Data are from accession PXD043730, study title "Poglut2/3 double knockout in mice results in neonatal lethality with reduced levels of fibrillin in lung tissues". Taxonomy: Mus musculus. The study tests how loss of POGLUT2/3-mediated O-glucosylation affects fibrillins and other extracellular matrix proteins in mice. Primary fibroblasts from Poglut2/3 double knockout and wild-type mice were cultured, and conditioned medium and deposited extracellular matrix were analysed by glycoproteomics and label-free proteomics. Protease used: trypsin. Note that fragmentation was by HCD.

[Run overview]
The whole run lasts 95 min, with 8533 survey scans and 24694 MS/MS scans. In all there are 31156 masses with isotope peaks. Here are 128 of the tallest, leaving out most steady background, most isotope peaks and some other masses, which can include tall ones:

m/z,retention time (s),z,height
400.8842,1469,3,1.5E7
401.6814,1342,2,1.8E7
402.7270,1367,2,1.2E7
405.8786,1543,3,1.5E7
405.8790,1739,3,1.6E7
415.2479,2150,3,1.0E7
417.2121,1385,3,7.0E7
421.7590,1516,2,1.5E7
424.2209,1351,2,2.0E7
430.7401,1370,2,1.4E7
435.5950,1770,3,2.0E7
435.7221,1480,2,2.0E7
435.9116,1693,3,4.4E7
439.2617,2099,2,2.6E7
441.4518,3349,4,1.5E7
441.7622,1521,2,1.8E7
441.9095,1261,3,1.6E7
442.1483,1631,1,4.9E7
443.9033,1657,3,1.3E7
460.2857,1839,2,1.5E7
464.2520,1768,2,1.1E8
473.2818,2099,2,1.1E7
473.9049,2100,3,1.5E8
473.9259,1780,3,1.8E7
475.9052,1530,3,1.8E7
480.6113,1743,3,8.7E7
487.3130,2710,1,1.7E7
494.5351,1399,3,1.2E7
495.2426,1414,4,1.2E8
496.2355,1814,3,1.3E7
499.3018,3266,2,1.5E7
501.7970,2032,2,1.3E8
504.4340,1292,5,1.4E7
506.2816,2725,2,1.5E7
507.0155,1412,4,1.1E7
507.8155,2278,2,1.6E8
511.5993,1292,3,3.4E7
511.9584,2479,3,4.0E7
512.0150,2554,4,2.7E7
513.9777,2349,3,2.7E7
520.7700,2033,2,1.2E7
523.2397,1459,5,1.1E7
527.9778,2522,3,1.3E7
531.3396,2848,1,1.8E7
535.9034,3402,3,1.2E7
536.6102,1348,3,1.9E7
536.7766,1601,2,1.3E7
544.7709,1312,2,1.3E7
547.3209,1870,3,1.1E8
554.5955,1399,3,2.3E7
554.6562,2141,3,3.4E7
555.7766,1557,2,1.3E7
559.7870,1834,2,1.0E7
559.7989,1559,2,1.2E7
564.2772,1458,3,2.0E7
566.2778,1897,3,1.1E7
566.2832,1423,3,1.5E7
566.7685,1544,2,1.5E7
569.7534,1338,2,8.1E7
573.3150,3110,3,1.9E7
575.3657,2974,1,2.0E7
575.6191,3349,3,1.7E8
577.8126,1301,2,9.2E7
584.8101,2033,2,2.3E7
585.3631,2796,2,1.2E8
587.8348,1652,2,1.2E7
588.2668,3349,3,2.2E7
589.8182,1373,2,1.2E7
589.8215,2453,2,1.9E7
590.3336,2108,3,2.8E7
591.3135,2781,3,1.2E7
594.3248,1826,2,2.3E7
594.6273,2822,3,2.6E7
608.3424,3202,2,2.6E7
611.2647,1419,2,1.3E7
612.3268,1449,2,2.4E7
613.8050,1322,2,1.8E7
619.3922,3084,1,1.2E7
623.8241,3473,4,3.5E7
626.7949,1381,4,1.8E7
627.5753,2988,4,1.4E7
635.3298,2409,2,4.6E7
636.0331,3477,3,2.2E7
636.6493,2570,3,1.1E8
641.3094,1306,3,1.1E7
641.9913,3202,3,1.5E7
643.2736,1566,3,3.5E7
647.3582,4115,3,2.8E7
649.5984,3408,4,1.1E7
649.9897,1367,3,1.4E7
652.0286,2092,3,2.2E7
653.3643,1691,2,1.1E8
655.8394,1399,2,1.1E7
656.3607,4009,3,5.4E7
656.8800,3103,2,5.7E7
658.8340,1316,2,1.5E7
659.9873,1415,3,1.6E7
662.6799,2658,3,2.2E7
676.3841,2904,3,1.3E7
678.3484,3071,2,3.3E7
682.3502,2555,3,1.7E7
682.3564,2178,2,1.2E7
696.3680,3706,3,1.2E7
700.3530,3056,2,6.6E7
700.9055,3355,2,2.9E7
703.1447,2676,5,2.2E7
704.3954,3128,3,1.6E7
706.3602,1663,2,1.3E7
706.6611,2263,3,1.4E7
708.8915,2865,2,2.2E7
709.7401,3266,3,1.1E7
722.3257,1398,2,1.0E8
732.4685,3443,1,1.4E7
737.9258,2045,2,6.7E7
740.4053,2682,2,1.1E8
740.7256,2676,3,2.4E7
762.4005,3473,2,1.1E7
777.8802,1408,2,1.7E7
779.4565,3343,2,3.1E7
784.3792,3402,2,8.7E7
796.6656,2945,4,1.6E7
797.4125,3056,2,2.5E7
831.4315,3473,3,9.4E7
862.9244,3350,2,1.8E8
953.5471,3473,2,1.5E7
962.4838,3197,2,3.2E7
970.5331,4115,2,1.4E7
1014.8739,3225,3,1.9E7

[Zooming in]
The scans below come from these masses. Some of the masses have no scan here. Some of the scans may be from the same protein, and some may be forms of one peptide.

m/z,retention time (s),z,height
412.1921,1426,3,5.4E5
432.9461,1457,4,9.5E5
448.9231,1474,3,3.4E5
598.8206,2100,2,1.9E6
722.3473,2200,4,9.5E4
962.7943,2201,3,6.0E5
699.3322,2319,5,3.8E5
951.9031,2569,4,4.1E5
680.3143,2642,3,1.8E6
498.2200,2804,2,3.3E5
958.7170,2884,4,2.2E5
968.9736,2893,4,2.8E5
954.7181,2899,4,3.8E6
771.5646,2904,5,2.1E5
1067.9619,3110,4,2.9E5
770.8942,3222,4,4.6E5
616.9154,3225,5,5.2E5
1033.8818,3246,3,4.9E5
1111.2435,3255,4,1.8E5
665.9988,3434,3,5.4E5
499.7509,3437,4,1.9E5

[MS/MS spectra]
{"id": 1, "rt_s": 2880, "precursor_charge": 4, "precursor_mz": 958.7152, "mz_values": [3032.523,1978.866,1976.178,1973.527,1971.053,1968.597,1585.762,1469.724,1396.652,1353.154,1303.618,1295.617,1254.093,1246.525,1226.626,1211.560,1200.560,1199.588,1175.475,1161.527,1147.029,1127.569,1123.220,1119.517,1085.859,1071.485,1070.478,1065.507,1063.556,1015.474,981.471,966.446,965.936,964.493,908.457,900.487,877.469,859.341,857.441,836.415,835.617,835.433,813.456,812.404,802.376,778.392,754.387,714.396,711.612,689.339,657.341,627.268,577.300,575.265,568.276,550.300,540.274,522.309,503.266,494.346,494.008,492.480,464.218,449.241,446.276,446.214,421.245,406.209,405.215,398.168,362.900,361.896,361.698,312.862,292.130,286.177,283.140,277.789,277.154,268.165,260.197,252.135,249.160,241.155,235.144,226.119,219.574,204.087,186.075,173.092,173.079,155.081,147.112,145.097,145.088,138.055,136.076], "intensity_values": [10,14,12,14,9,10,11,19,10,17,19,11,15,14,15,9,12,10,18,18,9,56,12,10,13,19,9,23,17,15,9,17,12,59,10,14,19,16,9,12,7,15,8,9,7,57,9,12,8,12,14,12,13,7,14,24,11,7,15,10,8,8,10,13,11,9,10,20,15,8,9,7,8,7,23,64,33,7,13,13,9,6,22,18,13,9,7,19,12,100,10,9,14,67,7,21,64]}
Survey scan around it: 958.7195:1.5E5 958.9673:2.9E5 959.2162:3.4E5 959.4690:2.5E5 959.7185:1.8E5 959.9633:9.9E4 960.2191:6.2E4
Labelled peaks:
m/z 147.11: y1 +K
m/z 260.20: y2 +L
m/z 446.28: y3 +W
m/z 778.39: y6 +GM(+15.99)Q
m/z 877.47: y7 +V
m/z 964.49: y8 +S
m/z 1127.57: y9 +Y
m/z 1226.63: y10 +V
m/z 1469.72: y13 +SGV
m/z 1396.65: y25(2+)
m/z 1085.86: y29(3+)
m/z 173.09: b2 +TA
m/z 286.18: b3 +I
m/z 449.24: b4 +Y
m/z 577.30: b5 +Q
m/z 1254.09: b23(2+)
m/z 1303.62: b24(2+) +V
m/z 1353.15: b25(2+) +V
m/z 714.40: y6-64
m/z 1063.56: y9-64
m/z 155.08: b2-18
m/z 268.17: b3-18
m/z 1015.47: b18-18(2+)
m/z 1065.51: b19-17(2+)
m/z 145.10: a2
m/z 421.25: a4
m/z 226.12: int. QP
m/z 249.16: int. IY-28
m/z 277.15: int. IY
m/z 292.13: int. YQ
m/z 405.22: int. IYQ
m/z 575.27: int. M(+15.99)QWL
m/z 689.34: int. PQTHPQ
m/z 136.08: Y immonium
Possible identities:
- TAIYQPQTHPQPAPYGHC(+57.02)VTDSGVVYSVGM(+15.99)QWLK [90%]
Source protein: Fibronectin (Fn1, P11276)

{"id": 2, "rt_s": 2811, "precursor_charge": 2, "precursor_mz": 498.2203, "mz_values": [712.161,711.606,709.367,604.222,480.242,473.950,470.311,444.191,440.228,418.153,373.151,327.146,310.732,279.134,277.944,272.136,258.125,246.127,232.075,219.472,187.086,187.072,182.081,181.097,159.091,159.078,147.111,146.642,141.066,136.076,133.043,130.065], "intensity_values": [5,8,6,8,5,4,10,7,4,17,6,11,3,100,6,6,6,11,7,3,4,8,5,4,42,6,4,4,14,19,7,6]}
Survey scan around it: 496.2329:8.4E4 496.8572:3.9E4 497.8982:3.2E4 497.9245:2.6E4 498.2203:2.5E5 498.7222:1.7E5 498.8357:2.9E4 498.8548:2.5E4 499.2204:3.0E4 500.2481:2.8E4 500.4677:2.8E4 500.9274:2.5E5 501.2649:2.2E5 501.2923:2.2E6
Labelled peaks:
m/z 182.08: y1 +Y
m/z 279.13: y2 +P
m/z 187.07: b2 +GE
m/z 373.15: b3 +W
m/z 444.19: b4 +A
m/z 604.22: b5 +C(+57.02)
m/z 159.08: a2
m/z 232.08: int. AC(+57.02)
m/z 258.13: int. WA
m/z 418.15: int. WAC(+57.02)
m/z 133.04: C(cam) immonium
m/z 136.08: Y immonium
m/z 159.09: W immonium
Possible identities:
- GEWAC(+57.02)IPY [99%]
Source protein: Fibronectin (Fn1, P11276)

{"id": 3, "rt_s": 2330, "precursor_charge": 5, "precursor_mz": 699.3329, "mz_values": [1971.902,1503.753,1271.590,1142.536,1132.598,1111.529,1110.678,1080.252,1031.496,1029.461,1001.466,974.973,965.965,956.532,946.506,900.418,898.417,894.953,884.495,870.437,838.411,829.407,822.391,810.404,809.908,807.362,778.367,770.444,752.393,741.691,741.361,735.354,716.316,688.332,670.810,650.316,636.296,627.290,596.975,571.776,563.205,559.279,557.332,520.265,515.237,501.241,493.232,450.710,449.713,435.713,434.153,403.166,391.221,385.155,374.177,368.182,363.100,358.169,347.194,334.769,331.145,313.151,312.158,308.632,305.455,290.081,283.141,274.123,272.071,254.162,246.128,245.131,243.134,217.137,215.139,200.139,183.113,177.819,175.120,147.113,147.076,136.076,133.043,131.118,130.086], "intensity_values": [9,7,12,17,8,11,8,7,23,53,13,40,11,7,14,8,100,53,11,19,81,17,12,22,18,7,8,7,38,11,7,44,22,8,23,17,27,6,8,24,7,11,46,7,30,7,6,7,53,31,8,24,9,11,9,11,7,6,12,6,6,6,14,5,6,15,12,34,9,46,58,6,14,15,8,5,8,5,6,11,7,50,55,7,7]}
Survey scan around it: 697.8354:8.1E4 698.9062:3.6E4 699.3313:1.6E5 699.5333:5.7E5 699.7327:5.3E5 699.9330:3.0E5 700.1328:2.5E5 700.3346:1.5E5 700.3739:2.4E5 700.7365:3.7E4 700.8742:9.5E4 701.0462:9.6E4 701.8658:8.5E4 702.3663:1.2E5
Labelled peaks:
m/z 147.11: y1 +K
m/z 347.19: y3 +AE
m/z 557.33: y5 +PI
m/z 946.51: y8 +TC(+57.02)K
m/z 1132.60: y9 +W
m/z 1503.75: y13
m/z 752.39: y13(2+)
m/z 809.91: y14(2+) +N(+0.98)
m/z 838.41: y15(2+) +G
m/z 559.28: y15(3+)
m/z 894.95: y16(2+) +L
m/z 596.98: y16(3+)
m/z 974.97: y17(2+) +C(+57.02)
m/z 650.32: y17(3+)
m/z 1031.50: y18(2+) +L
m/z 1111.53: y19(2+) +C(+57.02)
m/z 741.36: y19(3+)
m/z 254.16: b2 +RP
m/z 391.22: b3 +H
m/z 520.27: b4 +E
m/z 735.35: b7 +TGG
m/z 368.18: b7(2+)
m/z 898.42: b8 +Y
m/z 449.71: b8(2+)
m/z 1029.46: b9 +M
m/z 515.24: b9(2+)
m/z 1142.54: b10 +L
m/z 571.78: b10(2+)
m/z 1271.59: b11 +E
m/z 636.30: b11(2+)
m/z 716.32: b12(2+) +C(+57.02)
m/z 130.09: y1-17
m/z 829.41: y15-18(2+)
m/z 965.97: y17-18(2+)
m/z 627.29: b11-18(2+)
m/z 900.42: b15-18(2+)
m/z 1001.47: a9
m/z 215.14: int. LE-28
m/z 217.14: int. ML-28
m/z 243.13: int. LE
m/z 245.13: int. ML
m/z 246.13: int. C(+57.02)L-28
m/z 272.07: int. EC(+57.02)-18
m/z 274.12: int. C(+57.02)L
m/z 290.08: int. EC(+57.02)
m/z 331.15: int. C(+57.02)LG
m/z 374.18: int. MLE
m/z 385.16: int. LEC(+57.02)-18
m/z 403.17: int. LEC(+57.02)
m/z 434.15: int. C(+57.02)LC(+57.02)
m/z 133.04: C(cam) immonium
m/z 136.08: Y immonium
m/z 741.69: y19(3+) 13C
m/z 810.40: y14(2+) 13C
Possible identities:
- RPHETGGYMLEC(+57.02)LC(+57.02)LGN(+0.98)GKGEWTC(+57.02)KPIAEK [98%]
Source protein: Fibronectin (Fn1, P11276)

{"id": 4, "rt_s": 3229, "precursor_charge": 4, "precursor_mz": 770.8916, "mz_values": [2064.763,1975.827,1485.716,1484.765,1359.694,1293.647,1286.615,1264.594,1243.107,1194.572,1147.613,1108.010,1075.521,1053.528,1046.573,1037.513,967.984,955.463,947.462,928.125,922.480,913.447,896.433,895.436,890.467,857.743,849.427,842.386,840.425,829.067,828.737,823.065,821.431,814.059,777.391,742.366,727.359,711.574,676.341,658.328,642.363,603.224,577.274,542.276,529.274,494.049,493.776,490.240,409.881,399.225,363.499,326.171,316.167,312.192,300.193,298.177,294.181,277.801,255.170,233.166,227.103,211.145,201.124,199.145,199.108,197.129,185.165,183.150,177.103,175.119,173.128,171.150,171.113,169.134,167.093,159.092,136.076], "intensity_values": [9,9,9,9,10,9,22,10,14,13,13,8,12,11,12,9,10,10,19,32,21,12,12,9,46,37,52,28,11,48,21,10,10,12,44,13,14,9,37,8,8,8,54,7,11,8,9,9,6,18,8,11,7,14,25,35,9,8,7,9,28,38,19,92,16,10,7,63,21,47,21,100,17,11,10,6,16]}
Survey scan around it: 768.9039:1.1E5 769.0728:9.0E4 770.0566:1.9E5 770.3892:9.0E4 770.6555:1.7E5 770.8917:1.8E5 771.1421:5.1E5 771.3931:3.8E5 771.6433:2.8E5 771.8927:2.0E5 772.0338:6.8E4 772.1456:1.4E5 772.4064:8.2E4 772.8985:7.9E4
Labelled peaks:
m/z 175.12: y1 +R
m/z 490.24: y3 +WE
m/z 577.27: y4 +S
m/z 676.34: y5 +V
m/z 777.39: y6 +T
m/z 890.47: y7 +L
m/z 1046.57: y9 +GV
m/z 1147.61: y10 +T
m/z 1359.69: y12 +PD
m/z 828.74: y22(3+)
m/z 857.74: y23(3+) +S
m/z 895.44: y24(3+) +L
m/z 199.15: b2 +VV
m/z 300.19: b3 +T
m/z 658.33: y5-18
m/z 171.15: a2
m/z 294.18: int. TPL-18
m/z 298.18: int. VTP
m/z 312.19: int. TPL
m/z 399.23: int. TPLS
m/z 159.09: W immonium
m/z 829.07: y22(3+) 13C
Possible identities:
- VVTPLSPPTNLHLEANPDTGVLTVSWER + a calcium ion in place of two protons (+37.947 Da) (site open) [90%]
Source protein: Fibronectin (Fn1, P11276)

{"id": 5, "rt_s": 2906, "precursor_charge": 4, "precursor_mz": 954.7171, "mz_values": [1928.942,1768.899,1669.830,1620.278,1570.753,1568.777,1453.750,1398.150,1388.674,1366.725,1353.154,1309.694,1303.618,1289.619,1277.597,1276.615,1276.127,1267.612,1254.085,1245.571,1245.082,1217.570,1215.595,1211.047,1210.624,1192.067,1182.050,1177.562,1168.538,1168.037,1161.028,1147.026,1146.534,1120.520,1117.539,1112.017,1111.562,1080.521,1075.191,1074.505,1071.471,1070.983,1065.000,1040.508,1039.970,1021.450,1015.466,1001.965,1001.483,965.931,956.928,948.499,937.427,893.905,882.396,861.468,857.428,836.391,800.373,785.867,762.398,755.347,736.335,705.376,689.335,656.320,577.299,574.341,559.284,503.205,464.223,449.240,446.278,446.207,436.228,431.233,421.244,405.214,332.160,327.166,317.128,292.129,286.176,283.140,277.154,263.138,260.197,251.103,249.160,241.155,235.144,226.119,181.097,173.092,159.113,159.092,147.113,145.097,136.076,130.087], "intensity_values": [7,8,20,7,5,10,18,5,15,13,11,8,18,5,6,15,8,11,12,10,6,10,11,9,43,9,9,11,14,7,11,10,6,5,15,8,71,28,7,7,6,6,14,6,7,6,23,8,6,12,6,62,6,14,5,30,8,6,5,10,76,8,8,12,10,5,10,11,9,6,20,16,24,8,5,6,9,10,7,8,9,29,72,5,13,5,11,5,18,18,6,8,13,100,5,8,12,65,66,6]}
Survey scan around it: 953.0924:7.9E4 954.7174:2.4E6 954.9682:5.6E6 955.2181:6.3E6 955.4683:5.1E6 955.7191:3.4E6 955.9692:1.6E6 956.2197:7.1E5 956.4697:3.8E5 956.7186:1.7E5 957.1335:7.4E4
Relative to scan 1, this peptide measures about 15.99 Da lighter. Recurring here: that scan's b4, b5, b23(2+), b24(2+), b25(2+), y1, y2 and y3. Shifted by that mass: that scan's y6 to 762.40, y7 to 861.47, y8 to 948.50, y9 to 1111.56, y10 to 1210.62.
Labelled peaks:
m/z 147.11: y1 +K
m/z 260.20: y2 +L
m/z 446.28: y3 +W
m/z 574.34: y4 +Q
m/z 705.38: y5 +M
m/z 762.40: y6 +G
m/z 861.47: y7 +V
m/z 431.23: y7(2+)
m/z 948.50: y8 +S
m/z 1111.56: y9 +Y
m/z 1210.62: y10 +V
m/z 1309.69: y11 +V
m/z 1366.73: y12 +G
m/z 1453.75: y13 +S
m/z 1568.78: y14 +D
m/z 1669.83: y15 +T
m/z 1768.90: y16 +V
m/z 1928.94: y17 +C(+57.02)
m/z 689.34: y18(3+) +H
m/z 1192.07: y21(2+) +PYG
m/z 1388.67: y25(2+)
m/z 1620.28: y29(2+)
m/z 1080.52: y29(3+)
m/z 1177.56: y31(3+) +YQ
m/z 173.09: b2 +TA
m/z 286.18: b3 +I
m/z 449.24: b4 +Y
m/z 577.30: b5 +Q
m/z 1040.51: b9
m/z 1182.05: b21(2+)
m/z 1254.09: b23(2+) +SG
m/z 836.39: b23(3+)
m/z 1303.62: b24(2+) +V
m/z 1353.15: b25(2+) +V
m/z 130.09: y1-17
m/z 559.28: b5-18
m/z 1015.47: b18-18(2+)
m/z 1065.00: b19-18(2+)
m/z 1245.08: b23-18(2+)
m/z 1245.57: b23-17(2+)
m/z 145.10: a2
m/z 421.24: a4
m/z 226.12: int. QP
m/z 235.14: int. VY-28
m/z 249.16: int. IY-28
m/z 251.10: int. YS
m/z 263.14: int. VY
m/z 277.15: int. IY
m/z 292.13: int. YQ
m/z 317.13: int. GMQ
m/z 327.17: int. PQT
m/z 332.16: int. APY
m/z 405.21: int. IYQ
m/z 464.22: int. PQTH
m/z 503.21: int. GMQW
m/z 136.08: Y immonium
m/z 159.09: W immonium
Possible identities:
- TAIYQPQTHPQPAPYGHC(+57.02)VTDSGVVYSVGMQWLK [99%]
Source protein: Fibronectin (Fn1, P11276)

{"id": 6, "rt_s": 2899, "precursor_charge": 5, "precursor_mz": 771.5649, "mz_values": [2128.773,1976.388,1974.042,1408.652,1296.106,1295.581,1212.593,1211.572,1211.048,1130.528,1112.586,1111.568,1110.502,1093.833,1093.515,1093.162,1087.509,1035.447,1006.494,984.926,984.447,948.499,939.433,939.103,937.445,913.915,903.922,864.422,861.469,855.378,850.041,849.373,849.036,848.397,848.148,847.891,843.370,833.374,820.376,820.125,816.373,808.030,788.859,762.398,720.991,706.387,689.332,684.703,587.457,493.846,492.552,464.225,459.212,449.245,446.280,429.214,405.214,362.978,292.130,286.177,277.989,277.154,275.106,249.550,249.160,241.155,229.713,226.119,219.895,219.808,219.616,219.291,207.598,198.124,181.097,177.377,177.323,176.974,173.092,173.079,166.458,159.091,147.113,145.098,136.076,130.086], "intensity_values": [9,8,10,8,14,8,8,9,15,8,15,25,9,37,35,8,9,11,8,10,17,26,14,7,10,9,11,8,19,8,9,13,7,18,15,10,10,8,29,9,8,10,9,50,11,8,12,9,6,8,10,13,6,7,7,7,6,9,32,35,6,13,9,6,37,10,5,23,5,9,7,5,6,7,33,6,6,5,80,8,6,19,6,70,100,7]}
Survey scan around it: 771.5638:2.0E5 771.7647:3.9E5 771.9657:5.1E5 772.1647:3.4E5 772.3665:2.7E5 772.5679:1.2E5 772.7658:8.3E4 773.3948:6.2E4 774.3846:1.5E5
Labelled peaks:
m/z 147.11: y1 +K
m/z 446.28: y3 +WL
m/z 762.40: y6 +GMQ
m/z 861.47: y7 +V
m/z 948.50: y8 +S
m/z 1111.57: y9 +Y
m/z 903.92: y16(2+)
m/z 720.99: y19(3+) +GHC(+57.02)
m/z 1211.05: y21(2+) +PY
m/z 984.45: y26(3+)
m/z 1093.16: y29(3+) +PQT
m/z 173.09: b2 +TA
m/z 286.18: b3 +I
m/z 449.25: b4 +Y
m/z 849.04: b23(3+)
m/z 130.09: y1-17
m/z 145.10: a2
m/z 198.12: int. QP-28
m/z 226.12: int. QP
m/z 249.16: int. IY-28
m/z 277.15: int. IY
m/z 292.13: int. YQ
m/z 405.21: int. IYQ
m/z 429.21: int. PAPY
m/z 464.23: int. PQTH
m/z 136.08: Y immonium
m/z 159.09: W immonium
m/z 849.37: b23(3+) 13C
Possible identities:
- TAIYQPQTHPQPAPYGHC(+57.02)VTDSGVVYSVGMQWLK plus a calcium ion in place of two protons (+37.947 Da), site not determined [40%]
- none of these [60%]
Source protein: Fibronectin (Fn1, P11276), if the peptide is right

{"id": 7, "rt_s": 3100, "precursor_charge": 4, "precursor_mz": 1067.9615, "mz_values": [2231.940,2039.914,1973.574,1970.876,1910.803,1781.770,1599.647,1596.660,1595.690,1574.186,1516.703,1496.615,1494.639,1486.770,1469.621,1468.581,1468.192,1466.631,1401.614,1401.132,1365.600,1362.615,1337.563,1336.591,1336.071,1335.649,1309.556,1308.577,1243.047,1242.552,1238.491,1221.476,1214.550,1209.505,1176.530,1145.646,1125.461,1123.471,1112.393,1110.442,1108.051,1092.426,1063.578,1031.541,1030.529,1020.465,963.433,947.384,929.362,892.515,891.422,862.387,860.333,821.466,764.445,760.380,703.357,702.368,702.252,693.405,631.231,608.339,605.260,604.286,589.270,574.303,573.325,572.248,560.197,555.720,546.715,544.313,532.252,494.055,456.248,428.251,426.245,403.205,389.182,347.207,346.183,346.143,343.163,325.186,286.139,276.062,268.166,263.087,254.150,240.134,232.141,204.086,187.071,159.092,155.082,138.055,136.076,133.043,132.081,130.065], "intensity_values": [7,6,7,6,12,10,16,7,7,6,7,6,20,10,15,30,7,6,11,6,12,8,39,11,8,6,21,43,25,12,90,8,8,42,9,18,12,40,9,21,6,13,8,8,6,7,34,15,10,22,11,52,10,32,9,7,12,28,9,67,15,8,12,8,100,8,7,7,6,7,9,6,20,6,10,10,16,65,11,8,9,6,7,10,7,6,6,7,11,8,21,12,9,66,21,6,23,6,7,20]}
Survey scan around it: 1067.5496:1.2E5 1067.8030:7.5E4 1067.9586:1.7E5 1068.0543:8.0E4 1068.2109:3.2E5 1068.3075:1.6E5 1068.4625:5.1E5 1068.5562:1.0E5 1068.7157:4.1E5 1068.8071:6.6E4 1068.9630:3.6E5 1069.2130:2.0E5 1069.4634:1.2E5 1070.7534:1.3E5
Labelled peaks:
m/z 232.14: y2 +GR
m/z 346.18: y3 +N
m/z 403.21: y4 +G
m/z 532.25: y5 +E
m/z 589.27: y6 +G
m/z 862.39: y8 +C(+57.02)L
m/z 963.43: y9 +T
m/z 1123.47: y10 +C(+57.02)
m/z 1238.49: y11 +D
m/z 1337.56: y12 +V
m/z 1468.58: y13 +M
m/z 1599.65: y14 +M
m/z 560.20: b4
m/z 631.23: b5 +A
m/z 860.33: b8 +AGT
m/z 947.38: b9 +S
m/z 1110.44: b10 +Y
m/z 555.72: b10(2+)
m/z 1209.51: b11 +V
m/z 605.26: b11(2+)
m/z 1308.58: b12 +V
m/z 1365.60: b13 +G
m/z 1494.64: b14 +E
m/z 1595.69: b15 +T
m/z 1781.77: b16 +W
m/z 1910.80: b17 +E
m/z 1242.55: b22(2+)
m/z 1401.13: b24(2+) +WM
m/z 1466.63: b25(2+) +M
m/z 572.25: y6-17
m/z 343.16: y7-17(2+)
m/z 1221.48: y11-17
m/z 929.36: b9-18
m/z 1092.43: b10-18
m/z 546.72: b10-18(2+)
m/z 133.04: a1
m/z 187.07: int. GE
m/z 263.09: int. MM
m/z 286.14: int. VGE
m/z 346.14: int. MVD
m/z 389.18: int. PYQ
m/z 136.08: Y immonium
m/z 159.09: W immonium
m/z 1243.05: b22(2+) 13C
Possible identities:
- C(+57.02)FDHAAGTSYVVGETWEKPYQGWMMVDC(+57.02)TC(+57.02)LGEGNGR [99%]
Source protein: Fibronectin (Fn1, P11276)

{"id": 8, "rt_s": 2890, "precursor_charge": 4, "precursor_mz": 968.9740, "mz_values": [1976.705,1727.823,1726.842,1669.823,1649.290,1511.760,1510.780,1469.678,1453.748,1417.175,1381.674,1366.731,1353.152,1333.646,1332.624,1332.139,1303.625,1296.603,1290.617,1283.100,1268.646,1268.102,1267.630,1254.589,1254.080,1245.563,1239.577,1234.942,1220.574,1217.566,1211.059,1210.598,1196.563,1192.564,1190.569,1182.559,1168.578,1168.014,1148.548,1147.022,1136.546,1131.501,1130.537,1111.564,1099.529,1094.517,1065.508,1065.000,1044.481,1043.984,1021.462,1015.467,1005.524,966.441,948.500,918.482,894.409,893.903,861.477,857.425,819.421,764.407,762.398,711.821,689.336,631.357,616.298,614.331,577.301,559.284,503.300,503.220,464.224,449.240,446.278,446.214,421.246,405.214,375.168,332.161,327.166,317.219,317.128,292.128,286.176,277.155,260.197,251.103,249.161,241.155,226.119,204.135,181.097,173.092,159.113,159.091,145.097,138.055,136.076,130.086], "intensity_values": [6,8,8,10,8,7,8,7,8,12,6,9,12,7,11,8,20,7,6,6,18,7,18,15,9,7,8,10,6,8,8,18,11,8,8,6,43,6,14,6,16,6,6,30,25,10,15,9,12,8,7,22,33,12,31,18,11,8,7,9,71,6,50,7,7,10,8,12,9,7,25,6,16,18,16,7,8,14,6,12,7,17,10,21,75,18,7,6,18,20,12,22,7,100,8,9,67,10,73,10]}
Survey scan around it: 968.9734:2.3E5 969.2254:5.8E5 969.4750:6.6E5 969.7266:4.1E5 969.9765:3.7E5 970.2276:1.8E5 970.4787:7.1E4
Labelled peaks: no ion series assigned
Possible identities: not identified

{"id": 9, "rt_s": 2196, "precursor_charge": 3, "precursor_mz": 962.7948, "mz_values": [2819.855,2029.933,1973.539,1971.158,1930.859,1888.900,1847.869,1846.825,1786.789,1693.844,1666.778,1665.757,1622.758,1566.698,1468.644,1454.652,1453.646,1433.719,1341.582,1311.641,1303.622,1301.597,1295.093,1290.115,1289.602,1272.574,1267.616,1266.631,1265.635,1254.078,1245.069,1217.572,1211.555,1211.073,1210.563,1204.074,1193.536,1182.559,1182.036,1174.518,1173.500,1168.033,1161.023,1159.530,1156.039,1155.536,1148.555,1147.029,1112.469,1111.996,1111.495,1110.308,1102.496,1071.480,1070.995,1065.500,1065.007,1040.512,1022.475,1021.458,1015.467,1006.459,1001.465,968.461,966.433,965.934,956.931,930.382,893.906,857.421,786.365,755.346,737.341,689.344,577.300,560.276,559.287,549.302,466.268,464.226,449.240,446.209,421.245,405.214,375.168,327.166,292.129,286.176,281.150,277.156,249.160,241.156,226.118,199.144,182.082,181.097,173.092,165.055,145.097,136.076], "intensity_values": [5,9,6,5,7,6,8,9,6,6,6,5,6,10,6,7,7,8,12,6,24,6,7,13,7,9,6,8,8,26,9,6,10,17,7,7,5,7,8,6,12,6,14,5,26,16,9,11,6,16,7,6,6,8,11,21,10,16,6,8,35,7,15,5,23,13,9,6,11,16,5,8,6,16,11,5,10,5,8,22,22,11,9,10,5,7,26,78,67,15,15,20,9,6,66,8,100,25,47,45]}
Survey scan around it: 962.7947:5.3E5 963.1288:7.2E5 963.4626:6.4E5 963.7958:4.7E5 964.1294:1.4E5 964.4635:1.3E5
Relative to scan 5, the neutral mass is about 929.48 Da lighter. The peaks in common include that scan's b2, b3, b4, b5, b9, b23(2+) and b24(2+). Shifted by that mass, divided by the ion's charge: that scan's y9 to 182.08 (y1 here), y10 to 281.15 (y2 here), y29(2+) to 1155.54 (y21(2+) here).
Labelled peaks:
m/z 182.08: y1 +Y
m/z 281.15: y2 +V
m/z 1193.54: y11
m/z 1453.65: y13 +PY
m/z 1155.54: y21(2+)
m/z 173.09: b2 +TA
m/z 286.18: b3 +I
m/z 449.24: b4 +Y
m/z 577.30: b5 +Q
m/z 1040.51: b9
m/z 1265.64: b11 +PQ
m/z 1433.72: b13 +PA
m/z 1693.84: b15 +PY
m/z 1254.08: b23(2+)
m/z 1303.62: b24(2+) +V
m/z 1147.03: y21-17(2+)
m/z 1210.56: y22-18(2+)
m/z 559.29: b5-18
m/z 560.28: b5-17
m/z 2029.93: b18-18
m/z 1015.47: b18-18(2+)
m/z 1065.01: b19-18(2+)
m/z 1065.50: b19-17(2+)
m/z 1245.07: b23-18(2+)
m/z 1295.09: b24-17(2+)
m/z 145.10: a2
m/z 421.25: a4
m/z 549.30: a5
m/z 199.14: int. VV
m/z 226.12: int. QP
m/z 249.16: int. IY-28
m/z 277.16: int. IY
m/z 292.13: int. YQ
m/z 327.17: int. PQT
m/z 405.21: int. IYQ
m/z 464.23: int. PQTH
m/z 136.08: Y immonium
m/z 1156.04: y21(2+) 13C
m/z 1211.07: y22-18(2+) 13C
m/z 1266.63: b11 13C
m/z 1454.65: y13 13C
Possible identities:
- TAIYQPQTHPQPAPYGHC(+57.02)VTDSGVVY [90%]
Source protein: Fibronectin (Fn1, P11276)

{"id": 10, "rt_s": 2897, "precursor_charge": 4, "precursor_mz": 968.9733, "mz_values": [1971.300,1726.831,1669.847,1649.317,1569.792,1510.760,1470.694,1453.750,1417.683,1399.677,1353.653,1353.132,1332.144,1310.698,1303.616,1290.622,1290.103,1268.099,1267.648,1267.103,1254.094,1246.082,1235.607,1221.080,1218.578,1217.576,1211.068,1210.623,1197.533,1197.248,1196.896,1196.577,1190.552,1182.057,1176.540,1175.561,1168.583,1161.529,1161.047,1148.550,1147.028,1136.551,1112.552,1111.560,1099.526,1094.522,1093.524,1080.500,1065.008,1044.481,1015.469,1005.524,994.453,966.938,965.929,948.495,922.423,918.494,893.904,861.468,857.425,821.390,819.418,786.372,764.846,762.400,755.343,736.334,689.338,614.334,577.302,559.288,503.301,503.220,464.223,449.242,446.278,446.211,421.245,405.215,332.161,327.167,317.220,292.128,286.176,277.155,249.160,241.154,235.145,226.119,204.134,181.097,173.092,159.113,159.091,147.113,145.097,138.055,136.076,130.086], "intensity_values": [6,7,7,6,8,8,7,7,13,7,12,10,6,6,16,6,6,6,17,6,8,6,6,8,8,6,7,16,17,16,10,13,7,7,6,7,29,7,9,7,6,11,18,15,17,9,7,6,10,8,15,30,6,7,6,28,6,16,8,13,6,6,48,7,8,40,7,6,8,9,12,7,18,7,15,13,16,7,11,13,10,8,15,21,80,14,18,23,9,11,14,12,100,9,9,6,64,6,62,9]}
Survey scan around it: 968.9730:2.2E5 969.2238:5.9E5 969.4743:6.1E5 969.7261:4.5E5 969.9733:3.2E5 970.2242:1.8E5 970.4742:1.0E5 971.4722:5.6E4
Labelled peaks: no ion series assigned
Possible identities: none found

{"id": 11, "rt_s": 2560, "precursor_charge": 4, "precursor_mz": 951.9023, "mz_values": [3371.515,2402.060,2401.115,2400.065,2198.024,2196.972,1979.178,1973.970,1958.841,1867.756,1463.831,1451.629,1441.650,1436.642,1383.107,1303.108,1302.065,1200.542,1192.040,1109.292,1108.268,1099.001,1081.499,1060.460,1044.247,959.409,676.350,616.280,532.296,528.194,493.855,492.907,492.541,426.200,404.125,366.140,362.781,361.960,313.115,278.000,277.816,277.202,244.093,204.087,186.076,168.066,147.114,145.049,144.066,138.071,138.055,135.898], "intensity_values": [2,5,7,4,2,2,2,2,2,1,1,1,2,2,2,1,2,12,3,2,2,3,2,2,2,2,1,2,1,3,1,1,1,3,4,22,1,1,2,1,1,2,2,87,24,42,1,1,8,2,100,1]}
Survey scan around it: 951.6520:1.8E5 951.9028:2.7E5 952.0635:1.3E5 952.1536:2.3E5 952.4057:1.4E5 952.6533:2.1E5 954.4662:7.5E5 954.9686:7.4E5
Labelled peaks:
m/z 147.11: y1 +K
m/z 532.30: y4 +TFH
m/z 244.09: b2 +DQ
m/z 404.13: b3 +C(+57.02)
m/z 616.28: b5 +IV
m/z 959.41: b8 +DDI
m/z 1060.46: b9 +T
m/z 1436.64: b12 +YNV
m/z 138.06: ox HexNAc fragment
m/z 144.07: ox HexNAc fragment
m/z 168.07: ox HexNAc-2H2O
m/z 186.08: ox HexNAc-H2O
m/z 204.09: ox HexNAc
m/z 366.14: ox HexHexNAc
m/z 528.19: ox Hex2HexNAc
m/z 1099.00: Y0(2+)
m/z 1200.54: Y1(2+)
m/z 1302.07: Y2(2+)
m/z 1383.11: Y3(2+)
m/z 2196.97: Y0
m/z 2400.07: Y1
Possible identities:
- DQC(+57.02)IVDDITYNVNDTFHK plus an N-glycan near 1607 Da; its composition is open, taking the precursor as the M+1 isotope peak [90%]
Source protein: Fibronectin (Fn1, P11276)

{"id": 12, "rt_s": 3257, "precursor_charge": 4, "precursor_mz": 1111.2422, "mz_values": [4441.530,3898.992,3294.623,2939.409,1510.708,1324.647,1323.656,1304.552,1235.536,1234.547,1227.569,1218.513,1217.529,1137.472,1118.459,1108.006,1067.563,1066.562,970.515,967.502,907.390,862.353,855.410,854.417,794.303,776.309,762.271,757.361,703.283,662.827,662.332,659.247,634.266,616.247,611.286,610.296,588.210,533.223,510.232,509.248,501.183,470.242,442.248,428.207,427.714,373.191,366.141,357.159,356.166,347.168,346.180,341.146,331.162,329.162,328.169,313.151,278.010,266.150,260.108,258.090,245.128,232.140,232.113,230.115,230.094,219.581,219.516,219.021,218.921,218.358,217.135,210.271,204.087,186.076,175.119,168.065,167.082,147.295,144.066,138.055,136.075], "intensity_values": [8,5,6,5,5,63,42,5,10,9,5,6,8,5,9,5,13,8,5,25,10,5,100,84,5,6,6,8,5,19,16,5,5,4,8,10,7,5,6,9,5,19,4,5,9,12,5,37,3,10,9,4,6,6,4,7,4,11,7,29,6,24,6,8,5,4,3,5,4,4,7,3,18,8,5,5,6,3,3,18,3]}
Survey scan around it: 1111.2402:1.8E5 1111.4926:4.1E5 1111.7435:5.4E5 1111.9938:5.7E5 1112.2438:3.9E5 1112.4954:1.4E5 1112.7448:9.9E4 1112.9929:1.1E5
Labelled peaks: no ion series assigned
Possible identities: no reliable match

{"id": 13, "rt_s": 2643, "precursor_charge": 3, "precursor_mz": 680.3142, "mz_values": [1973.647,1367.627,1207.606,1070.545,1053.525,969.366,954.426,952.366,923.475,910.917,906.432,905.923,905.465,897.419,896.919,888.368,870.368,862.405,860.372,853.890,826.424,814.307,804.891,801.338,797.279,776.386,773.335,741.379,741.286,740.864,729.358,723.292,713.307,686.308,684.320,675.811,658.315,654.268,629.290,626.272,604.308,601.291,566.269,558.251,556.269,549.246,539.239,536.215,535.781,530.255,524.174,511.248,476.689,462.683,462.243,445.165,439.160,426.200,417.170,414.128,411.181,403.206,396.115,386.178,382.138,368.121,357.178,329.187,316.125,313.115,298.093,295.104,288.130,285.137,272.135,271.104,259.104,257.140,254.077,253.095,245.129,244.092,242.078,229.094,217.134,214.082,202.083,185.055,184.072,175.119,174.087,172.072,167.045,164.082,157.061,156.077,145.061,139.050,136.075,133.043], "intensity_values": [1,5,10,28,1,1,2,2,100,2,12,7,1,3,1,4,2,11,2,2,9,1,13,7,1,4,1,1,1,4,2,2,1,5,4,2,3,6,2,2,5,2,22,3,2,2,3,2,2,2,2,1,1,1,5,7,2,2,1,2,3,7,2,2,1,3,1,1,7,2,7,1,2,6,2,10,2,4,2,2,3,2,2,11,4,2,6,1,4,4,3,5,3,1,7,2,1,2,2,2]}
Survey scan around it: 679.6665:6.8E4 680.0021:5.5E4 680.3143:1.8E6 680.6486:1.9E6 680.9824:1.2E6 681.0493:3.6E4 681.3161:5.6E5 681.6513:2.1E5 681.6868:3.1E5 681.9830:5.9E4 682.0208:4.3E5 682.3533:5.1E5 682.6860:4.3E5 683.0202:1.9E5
Labelled peaks:
m/z 175.12: y1 +R
m/z 403.21: y3 +NN
m/z 566.27: y4 +Y
m/z 826.42: y6 +FL
m/z 923.48: y7 +P
m/z 462.24: y7(2+)
m/z 1070.55: y8 +F
m/z 535.78: y8(2+)
m/z 1207.61: y9 +H
m/z 604.31: y9(2+)
m/z 1367.63: y10 +C(+57.02)
m/z 684.32: y10(2+)
m/z 740.86: y11(2+) +L
m/z 776.39: y12(2+) +A
m/z 804.89: y13(2+) +G
m/z 862.41: y14(2+) +N(+0.98)
m/z 905.92: y15(2+) +S
m/z 229.09: b3 +GGN
m/z 316.13: b4 +S
m/z 272.14: y2-17
m/z 386.18: y3-17
m/z 549.25: y4-17
m/z 1053.53: y8-17
m/z 675.81: y10-17(2+)
m/z 853.89: y14-17(2+)
m/z 896.92: y15-18(2+)
m/z 954.43: y16-17(2+)
m/z 414.13: b5-17
m/z 952.37: b10-17
m/z 288.13: a4
m/z 172.07: int. GN
m/z 174.09: int. NS-28
m/z 184.07: int. NS-18
m/z 202.08: int. NS
m/z 217.13: int. FP-28
m/z 244.09: int. N(+0.98)GA
m/z 245.13: int. FP
m/z 257.14: int. HF-28
m/z 259.10: int. GNS
m/z 285.14: int. HF
m/z 357.18: int. N(+0.98)GAL
m/z 411.18: int. LC(+57.02)H
m/z 445.17: int. C(+57.02)HF
m/z 558.25: int. LC(+57.02)HF
m/z 133.04: C(cam) immonium
m/z 136.08: Y immonium
m/z 897.42: y15-18(2+) 13C
m/z 906.43: y15(2+) 13C
Possible identities:
- GGNSN(+0.98)GALC(+57.02)HFPFLYNNR [99%]
Source protein: Fibronectin (Fn1, P11276)

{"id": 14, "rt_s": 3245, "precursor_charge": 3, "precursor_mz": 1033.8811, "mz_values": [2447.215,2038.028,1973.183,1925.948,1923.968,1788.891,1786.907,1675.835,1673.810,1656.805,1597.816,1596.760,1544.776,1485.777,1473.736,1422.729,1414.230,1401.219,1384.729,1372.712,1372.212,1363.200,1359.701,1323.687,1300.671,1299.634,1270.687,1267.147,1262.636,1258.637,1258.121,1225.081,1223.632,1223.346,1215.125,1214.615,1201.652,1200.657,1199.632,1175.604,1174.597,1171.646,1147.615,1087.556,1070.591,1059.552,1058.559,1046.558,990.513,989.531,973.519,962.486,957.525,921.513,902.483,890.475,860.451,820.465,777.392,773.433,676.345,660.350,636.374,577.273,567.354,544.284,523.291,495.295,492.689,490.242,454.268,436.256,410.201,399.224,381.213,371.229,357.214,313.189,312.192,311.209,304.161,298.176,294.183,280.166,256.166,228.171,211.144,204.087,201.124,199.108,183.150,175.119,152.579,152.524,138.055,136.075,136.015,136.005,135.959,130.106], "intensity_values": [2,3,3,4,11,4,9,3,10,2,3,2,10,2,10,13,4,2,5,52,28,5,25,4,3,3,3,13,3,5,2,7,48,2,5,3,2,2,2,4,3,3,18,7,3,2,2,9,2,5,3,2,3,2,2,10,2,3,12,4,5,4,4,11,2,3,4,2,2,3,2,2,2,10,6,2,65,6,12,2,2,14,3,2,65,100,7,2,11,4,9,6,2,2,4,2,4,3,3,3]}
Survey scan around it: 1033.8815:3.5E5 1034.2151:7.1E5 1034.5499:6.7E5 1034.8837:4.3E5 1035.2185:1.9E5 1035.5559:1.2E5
Against scan 4, this peptide measures about 19.08 Da heavier. The peaks in common include that scan's y3, y4, y5, y6, y7, y9, y10 and y12.
Labelled peaks:
m/z 175.12: y1 +R
m/z 304.16: y2 +E
m/z 490.24: y3 +W
m/z 577.27: y4 +S
m/z 676.35: y5 +V
m/z 777.39: y6 +T
m/z 890.48: y7 +L
m/z 989.53: y8 +V
m/z 1046.56: y9 +G
m/z 1147.62: y10 +T
m/z 1262.64: y11 +D
m/z 1359.70: y12 +P
m/z 1473.74: y13 +N
m/z 1544.78: y14 +A
m/z 1673.81: y15 +E
m/z 1786.91: y16 +L
m/z 1923.97: y17 +H
m/z 962.49: y17(2+)
m/z 1223.63: y22(2+)
m/z 1267.15: y23(2+) +S
m/z 1323.69: y24(2+) +L
m/z 1372.21: y25(2+) +P
m/z 1422.73: y26(2+) +T
m/z 256.17: b2 +(+57.02)-VV
m/z 357.21: b3 +T
m/z 454.27: b4 +P
m/z 567.35: b5 +L
m/z 1656.81: y15-17
m/z 1214.62: y22-18(2+)
m/z 1215.13: y22-17(2+)
m/z 1258.12: y23-18(2+)
m/z 1258.64: y23-17(2+)
m/z 1363.20: y25-18(2+)
m/z 1414.23: y26-17(2+)
m/z 436.26: b4-18
m/z 636.37: b6-18
m/z 228.17: a2
m/z 183.15: int. PL-28
m/z 199.11: int. TP
m/z 201.12: int. VT
m/z 211.14: int. PL
m/z 280.17: int. VTP-18
m/z 294.18: int. TPL-18
m/z 298.18: int. VTP
m/z 312.19: int. TPL
m/z 371.23: int. TGVL
m/z 399.22: int. TPLS
m/z 410.20: int. PPTN
m/z 523.29: int. PPTNL
m/z 660.35: int. PPTNLH
m/z 1372.71: y25(2+) 13C
Possible identities:
- (+57.02)-VVTPLSPPTNLHLEANPDTGVLTVSWER [75%]
- none of these [25%]
Source protein: Fibronectin (Fn1, P11276), if the peptide is right

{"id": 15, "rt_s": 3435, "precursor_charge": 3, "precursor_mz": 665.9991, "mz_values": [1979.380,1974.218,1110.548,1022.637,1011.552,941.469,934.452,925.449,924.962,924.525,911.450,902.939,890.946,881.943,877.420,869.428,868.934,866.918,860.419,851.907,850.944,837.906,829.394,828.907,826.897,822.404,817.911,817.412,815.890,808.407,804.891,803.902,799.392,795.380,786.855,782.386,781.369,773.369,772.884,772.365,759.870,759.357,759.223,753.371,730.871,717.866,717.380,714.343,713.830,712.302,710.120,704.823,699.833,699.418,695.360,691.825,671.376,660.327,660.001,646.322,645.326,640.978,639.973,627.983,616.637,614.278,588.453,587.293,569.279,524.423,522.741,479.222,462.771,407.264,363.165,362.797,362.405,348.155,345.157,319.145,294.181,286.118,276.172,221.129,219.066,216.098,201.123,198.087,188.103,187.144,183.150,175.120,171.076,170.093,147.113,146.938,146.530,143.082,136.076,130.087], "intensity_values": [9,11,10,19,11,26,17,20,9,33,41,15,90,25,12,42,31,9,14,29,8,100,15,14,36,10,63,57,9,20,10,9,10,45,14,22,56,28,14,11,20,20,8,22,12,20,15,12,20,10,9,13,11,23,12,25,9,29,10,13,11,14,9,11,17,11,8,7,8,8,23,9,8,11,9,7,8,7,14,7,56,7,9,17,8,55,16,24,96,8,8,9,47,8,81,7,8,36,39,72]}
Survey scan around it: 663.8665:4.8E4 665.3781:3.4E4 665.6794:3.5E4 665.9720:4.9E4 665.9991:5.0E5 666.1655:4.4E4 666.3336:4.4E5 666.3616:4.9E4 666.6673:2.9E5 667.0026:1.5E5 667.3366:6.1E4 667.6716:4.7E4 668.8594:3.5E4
Labelled peaks:
m/z 147.11: y1 +K
m/z 294.18: y2 +F
m/z 407.26: y3 +L
m/z 671.38: y5 +TY
m/z 924.53: y8 +PGV
m/z 1011.55: y9 +S
m/z 817.41: y15(2+)
m/z 890.95: y16(2+) +F
m/z 941.47: y17(2+) +T
m/z 627.98: y17(3+)
m/z 216.10: b2 +NT
m/z 363.17: b3 +F
m/z 130.09: y1-17
m/z 276.17: y2-18
m/z 772.88: y14-18(2+)
m/z 808.41: y15-18(2+)
m/z 881.94: y16-18(2+)
m/z 198.09: b2-18
m/z 345.16: b3-18
m/z 188.10: a2
m/z 660.33: precursor-17(3+)
m/z 136.08: Y immonium
m/z 817.91: y15(2+) 13C
Possible identities:
- NTFAEITGLSPGVTYLFK + a calcium ion in place of two protons (+37.947 Da) (site open) [90%]
Source protein: Fibronectin (Fn1, P11276)

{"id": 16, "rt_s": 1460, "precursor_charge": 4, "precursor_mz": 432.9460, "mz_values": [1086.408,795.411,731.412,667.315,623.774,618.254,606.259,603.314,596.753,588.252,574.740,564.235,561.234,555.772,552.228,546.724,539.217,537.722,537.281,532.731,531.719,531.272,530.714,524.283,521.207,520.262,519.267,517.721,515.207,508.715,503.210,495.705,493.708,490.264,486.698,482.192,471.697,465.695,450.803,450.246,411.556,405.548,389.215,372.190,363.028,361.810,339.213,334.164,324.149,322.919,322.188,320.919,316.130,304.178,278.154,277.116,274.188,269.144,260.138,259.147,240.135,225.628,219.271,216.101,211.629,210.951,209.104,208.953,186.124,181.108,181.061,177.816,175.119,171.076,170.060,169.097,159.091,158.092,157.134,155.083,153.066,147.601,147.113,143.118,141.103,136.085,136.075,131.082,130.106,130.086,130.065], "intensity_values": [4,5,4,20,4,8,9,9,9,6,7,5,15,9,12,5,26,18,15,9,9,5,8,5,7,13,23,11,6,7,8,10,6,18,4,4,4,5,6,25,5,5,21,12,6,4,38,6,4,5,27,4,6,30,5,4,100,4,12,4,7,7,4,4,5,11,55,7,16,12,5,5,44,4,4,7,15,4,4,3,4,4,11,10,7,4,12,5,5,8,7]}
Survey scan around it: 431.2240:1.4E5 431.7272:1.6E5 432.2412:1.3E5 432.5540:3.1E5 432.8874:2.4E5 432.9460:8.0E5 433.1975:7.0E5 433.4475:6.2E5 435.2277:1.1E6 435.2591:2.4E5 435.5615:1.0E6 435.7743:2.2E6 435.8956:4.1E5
Labelled peaks: no ion series assigned
Possible identities: none found

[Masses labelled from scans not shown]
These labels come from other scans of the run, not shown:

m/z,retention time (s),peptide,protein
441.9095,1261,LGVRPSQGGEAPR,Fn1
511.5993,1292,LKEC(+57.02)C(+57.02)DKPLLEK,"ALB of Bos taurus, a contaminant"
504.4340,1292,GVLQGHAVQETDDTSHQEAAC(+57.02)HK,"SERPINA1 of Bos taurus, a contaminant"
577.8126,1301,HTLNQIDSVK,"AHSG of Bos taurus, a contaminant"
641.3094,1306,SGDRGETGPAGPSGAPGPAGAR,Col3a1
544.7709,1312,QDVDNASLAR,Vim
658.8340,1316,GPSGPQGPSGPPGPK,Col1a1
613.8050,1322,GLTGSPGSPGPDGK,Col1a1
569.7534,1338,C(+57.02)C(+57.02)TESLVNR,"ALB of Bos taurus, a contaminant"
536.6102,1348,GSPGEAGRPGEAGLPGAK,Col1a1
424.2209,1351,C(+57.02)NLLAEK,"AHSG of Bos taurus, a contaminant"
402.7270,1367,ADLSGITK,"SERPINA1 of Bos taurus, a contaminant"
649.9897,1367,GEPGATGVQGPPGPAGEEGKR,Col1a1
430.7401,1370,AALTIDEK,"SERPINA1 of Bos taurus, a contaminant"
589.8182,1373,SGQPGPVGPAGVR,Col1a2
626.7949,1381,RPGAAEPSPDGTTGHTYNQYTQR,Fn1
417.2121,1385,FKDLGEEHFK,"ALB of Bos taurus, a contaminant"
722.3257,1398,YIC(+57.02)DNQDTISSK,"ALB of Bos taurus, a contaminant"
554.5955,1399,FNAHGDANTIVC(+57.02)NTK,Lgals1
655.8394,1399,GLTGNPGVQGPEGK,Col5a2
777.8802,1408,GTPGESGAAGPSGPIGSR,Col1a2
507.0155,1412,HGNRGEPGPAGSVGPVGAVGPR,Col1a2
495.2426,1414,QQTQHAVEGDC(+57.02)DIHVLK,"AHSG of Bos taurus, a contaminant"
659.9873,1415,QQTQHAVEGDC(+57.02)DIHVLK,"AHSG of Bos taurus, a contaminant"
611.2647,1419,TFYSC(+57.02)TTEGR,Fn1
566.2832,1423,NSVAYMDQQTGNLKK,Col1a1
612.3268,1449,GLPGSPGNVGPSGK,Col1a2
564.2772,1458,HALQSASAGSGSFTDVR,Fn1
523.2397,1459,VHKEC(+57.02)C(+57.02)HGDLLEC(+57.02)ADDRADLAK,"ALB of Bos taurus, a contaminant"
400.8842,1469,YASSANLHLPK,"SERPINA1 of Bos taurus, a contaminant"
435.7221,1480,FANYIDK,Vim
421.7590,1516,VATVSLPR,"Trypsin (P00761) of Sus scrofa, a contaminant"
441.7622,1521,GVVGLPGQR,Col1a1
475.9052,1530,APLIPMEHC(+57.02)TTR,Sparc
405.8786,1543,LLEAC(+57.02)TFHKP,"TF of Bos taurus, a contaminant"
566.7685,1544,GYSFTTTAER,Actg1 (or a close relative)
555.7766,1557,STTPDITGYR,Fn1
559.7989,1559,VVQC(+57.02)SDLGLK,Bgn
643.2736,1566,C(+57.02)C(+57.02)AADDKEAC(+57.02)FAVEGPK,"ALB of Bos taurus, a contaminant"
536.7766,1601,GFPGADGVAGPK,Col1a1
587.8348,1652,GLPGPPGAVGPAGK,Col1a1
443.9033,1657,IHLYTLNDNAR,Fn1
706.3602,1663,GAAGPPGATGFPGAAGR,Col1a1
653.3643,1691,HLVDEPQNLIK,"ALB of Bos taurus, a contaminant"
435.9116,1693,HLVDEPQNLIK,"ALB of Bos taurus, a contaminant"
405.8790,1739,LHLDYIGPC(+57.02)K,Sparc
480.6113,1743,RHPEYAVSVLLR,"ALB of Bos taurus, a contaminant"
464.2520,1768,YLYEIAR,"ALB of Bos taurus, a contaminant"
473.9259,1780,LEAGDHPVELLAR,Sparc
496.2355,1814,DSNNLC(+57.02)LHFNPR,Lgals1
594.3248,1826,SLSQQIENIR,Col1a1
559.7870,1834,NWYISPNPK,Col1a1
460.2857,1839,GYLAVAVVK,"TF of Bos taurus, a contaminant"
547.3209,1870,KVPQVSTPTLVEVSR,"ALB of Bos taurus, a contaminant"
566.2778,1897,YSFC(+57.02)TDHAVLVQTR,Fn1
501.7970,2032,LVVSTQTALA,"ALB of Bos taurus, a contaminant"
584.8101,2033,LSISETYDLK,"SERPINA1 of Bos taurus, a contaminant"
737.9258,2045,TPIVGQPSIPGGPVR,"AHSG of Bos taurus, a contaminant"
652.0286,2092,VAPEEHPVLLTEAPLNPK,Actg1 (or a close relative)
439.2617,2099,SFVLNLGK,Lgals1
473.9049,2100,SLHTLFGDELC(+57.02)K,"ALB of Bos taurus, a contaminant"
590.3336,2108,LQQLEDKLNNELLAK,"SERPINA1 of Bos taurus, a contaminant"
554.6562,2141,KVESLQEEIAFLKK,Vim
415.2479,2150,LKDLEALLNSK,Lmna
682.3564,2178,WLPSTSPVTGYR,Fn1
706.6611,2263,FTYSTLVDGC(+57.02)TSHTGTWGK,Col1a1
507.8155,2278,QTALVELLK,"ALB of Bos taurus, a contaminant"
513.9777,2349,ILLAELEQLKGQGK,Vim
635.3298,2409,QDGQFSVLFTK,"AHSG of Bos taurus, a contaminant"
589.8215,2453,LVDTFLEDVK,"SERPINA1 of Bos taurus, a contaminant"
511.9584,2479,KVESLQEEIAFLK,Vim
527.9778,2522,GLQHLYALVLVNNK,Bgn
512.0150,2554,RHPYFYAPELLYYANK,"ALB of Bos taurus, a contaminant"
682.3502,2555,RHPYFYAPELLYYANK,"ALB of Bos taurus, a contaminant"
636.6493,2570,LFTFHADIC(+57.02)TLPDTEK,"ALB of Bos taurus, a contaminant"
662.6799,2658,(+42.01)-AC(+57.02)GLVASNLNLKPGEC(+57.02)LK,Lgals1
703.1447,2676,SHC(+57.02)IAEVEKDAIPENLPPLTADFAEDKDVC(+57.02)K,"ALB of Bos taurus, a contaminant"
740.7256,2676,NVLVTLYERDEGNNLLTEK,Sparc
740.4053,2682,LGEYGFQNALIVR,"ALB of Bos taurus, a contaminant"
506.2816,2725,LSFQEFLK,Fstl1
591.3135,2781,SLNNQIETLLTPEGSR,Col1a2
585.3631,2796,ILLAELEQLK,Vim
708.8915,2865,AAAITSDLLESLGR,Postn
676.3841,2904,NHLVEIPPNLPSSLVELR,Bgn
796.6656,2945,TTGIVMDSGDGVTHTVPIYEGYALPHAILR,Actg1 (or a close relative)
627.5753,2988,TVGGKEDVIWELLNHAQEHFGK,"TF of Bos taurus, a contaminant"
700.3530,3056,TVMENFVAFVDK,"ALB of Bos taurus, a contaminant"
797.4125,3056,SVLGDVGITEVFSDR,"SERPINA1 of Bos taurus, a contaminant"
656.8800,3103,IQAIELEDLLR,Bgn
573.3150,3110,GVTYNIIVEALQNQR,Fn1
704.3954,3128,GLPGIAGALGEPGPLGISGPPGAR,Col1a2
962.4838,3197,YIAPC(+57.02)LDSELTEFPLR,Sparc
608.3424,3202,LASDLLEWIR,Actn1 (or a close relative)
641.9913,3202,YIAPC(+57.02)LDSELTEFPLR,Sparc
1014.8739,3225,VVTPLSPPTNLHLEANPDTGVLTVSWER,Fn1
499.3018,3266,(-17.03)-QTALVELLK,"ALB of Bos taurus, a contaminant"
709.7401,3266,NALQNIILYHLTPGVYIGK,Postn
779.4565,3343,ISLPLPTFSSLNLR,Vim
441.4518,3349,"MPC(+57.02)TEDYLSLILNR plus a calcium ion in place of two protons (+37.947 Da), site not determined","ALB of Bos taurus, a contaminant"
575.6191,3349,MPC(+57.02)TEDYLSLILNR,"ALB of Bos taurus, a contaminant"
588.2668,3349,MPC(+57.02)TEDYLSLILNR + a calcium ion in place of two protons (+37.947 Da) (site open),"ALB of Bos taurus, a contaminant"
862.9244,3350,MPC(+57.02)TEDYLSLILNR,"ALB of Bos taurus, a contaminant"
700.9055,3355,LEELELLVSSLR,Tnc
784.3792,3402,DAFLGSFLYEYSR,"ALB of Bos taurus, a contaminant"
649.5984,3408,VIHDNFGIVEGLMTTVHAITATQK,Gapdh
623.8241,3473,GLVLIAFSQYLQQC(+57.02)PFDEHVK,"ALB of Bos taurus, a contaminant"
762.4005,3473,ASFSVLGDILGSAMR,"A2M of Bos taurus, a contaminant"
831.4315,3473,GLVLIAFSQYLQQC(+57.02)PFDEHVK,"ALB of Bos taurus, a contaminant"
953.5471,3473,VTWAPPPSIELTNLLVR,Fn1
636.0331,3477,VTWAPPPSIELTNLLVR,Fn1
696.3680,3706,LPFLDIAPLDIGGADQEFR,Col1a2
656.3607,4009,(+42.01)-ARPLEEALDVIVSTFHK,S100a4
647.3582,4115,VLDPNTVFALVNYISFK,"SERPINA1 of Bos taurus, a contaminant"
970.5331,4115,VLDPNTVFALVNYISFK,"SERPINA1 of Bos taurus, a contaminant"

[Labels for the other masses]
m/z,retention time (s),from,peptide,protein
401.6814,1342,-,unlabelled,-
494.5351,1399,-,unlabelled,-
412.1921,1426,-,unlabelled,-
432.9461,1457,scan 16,unlabelled,-
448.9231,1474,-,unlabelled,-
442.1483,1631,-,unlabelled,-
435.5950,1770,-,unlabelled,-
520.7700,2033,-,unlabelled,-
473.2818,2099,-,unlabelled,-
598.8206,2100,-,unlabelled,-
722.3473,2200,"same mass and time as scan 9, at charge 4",TAIYQPQTHPQPAPYGHC(+57.02)VTDSGVVY,Fn1
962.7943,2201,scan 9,TAIYQPQTHPQPAPYGHC(+57.02)VTDSGVVY,Fn1
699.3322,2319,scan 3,RPHETGGYMLEC(+57.02)LC(+57.02)LGN(+0.98)GKGEWTC(+57.02)KPIAEK,Fn1
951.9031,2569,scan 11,"DQC(+57.02)IVDDITYNVNDTFHK, glycosylated (about 1607 Da of glycan, composition uncertain), taking the precursor as the M+1 isotope peak",Fn1
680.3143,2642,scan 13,GGNSN(+0.98)GALC(+57.02)HFPFLYNNR,Fn1
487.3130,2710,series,"likely an ethoxylated polymer, in a series 44.026 Da apart in neutral mass",-
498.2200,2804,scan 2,GEWAC(+57.02)IPY,Fn1
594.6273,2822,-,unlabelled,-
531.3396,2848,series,"likely an ethoxylated polymer, in a series 44.026 Da apart in neutral mass",-
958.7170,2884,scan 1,TAIYQPQTHPQPAPYGHC(+57.02)VTDSGVVYSVGM(+15.99)QWLK,Fn1
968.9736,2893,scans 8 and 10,unlabelled,-
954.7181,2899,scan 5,TAIYQPQTHPQPAPYGHC(+57.02)VTDSGVVYSVGMQWLK,Fn1
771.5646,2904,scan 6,"TAIYQPQTHPQPAPYGHC(+57.02)VTDSGVVYSVGMQWLK plus a calcium ion in place of two protons (+37.947 Da), site not determined (only a guess)","Fn1, if the peptide is right"
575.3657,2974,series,"likely an ethoxylated polymer, in a series 44.026 Da apart in neutral mass",-
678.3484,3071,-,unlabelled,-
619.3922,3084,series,"likely an ethoxylated polymer, in a series 44.026 Da apart in neutral mass",-
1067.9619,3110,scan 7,C(+57.02)FDHAAGTSYVVGETWEKPYQGWMMVDC(+57.02)TC(+57.02)LGEGNGR,Fn1
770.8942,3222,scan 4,VVTPLSPPTNLHLEANPDTGVLTVSWER + a calcium ion in place of two protons (+37.947 Da) (site open),Fn1
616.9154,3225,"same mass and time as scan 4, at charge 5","VVTPLSPPTNLHLEANPDTGVLTVSWER, carrying a calcium ion in place of two protons (+37.947 Da) at an undetermined site",Fn1
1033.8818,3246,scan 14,(+57.02)-VVTPLSPPTNLHLEANPDTGVLTVSWER (uncertain),"Fn1, if the peptide is right"
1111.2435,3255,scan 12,unlabelled,-
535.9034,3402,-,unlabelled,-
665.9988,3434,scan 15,"NTFAEITGLSPGVTYLFK, carrying a calcium ion in place of two protons (+37.947 Da) at an undetermined site",Fn1
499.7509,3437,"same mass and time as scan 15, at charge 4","NTFAEITGLSPGVTYLFK and a calcium ion in place of two protons (+37.947 Da), position not fixed by the fragments",Fn1
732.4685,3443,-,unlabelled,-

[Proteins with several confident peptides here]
- Scans 1, 2, 3, 4, 5, 7, 9, 11, 13 and 15: 9 peptides of Fibronectin (Fn1, P11276). These scans cover residues 157-223, 291-324, 412-429, 504-511, 516-533, 958-975 and 1169-1196 of its 2477 residues. Scans 6 and 14 may belong here too.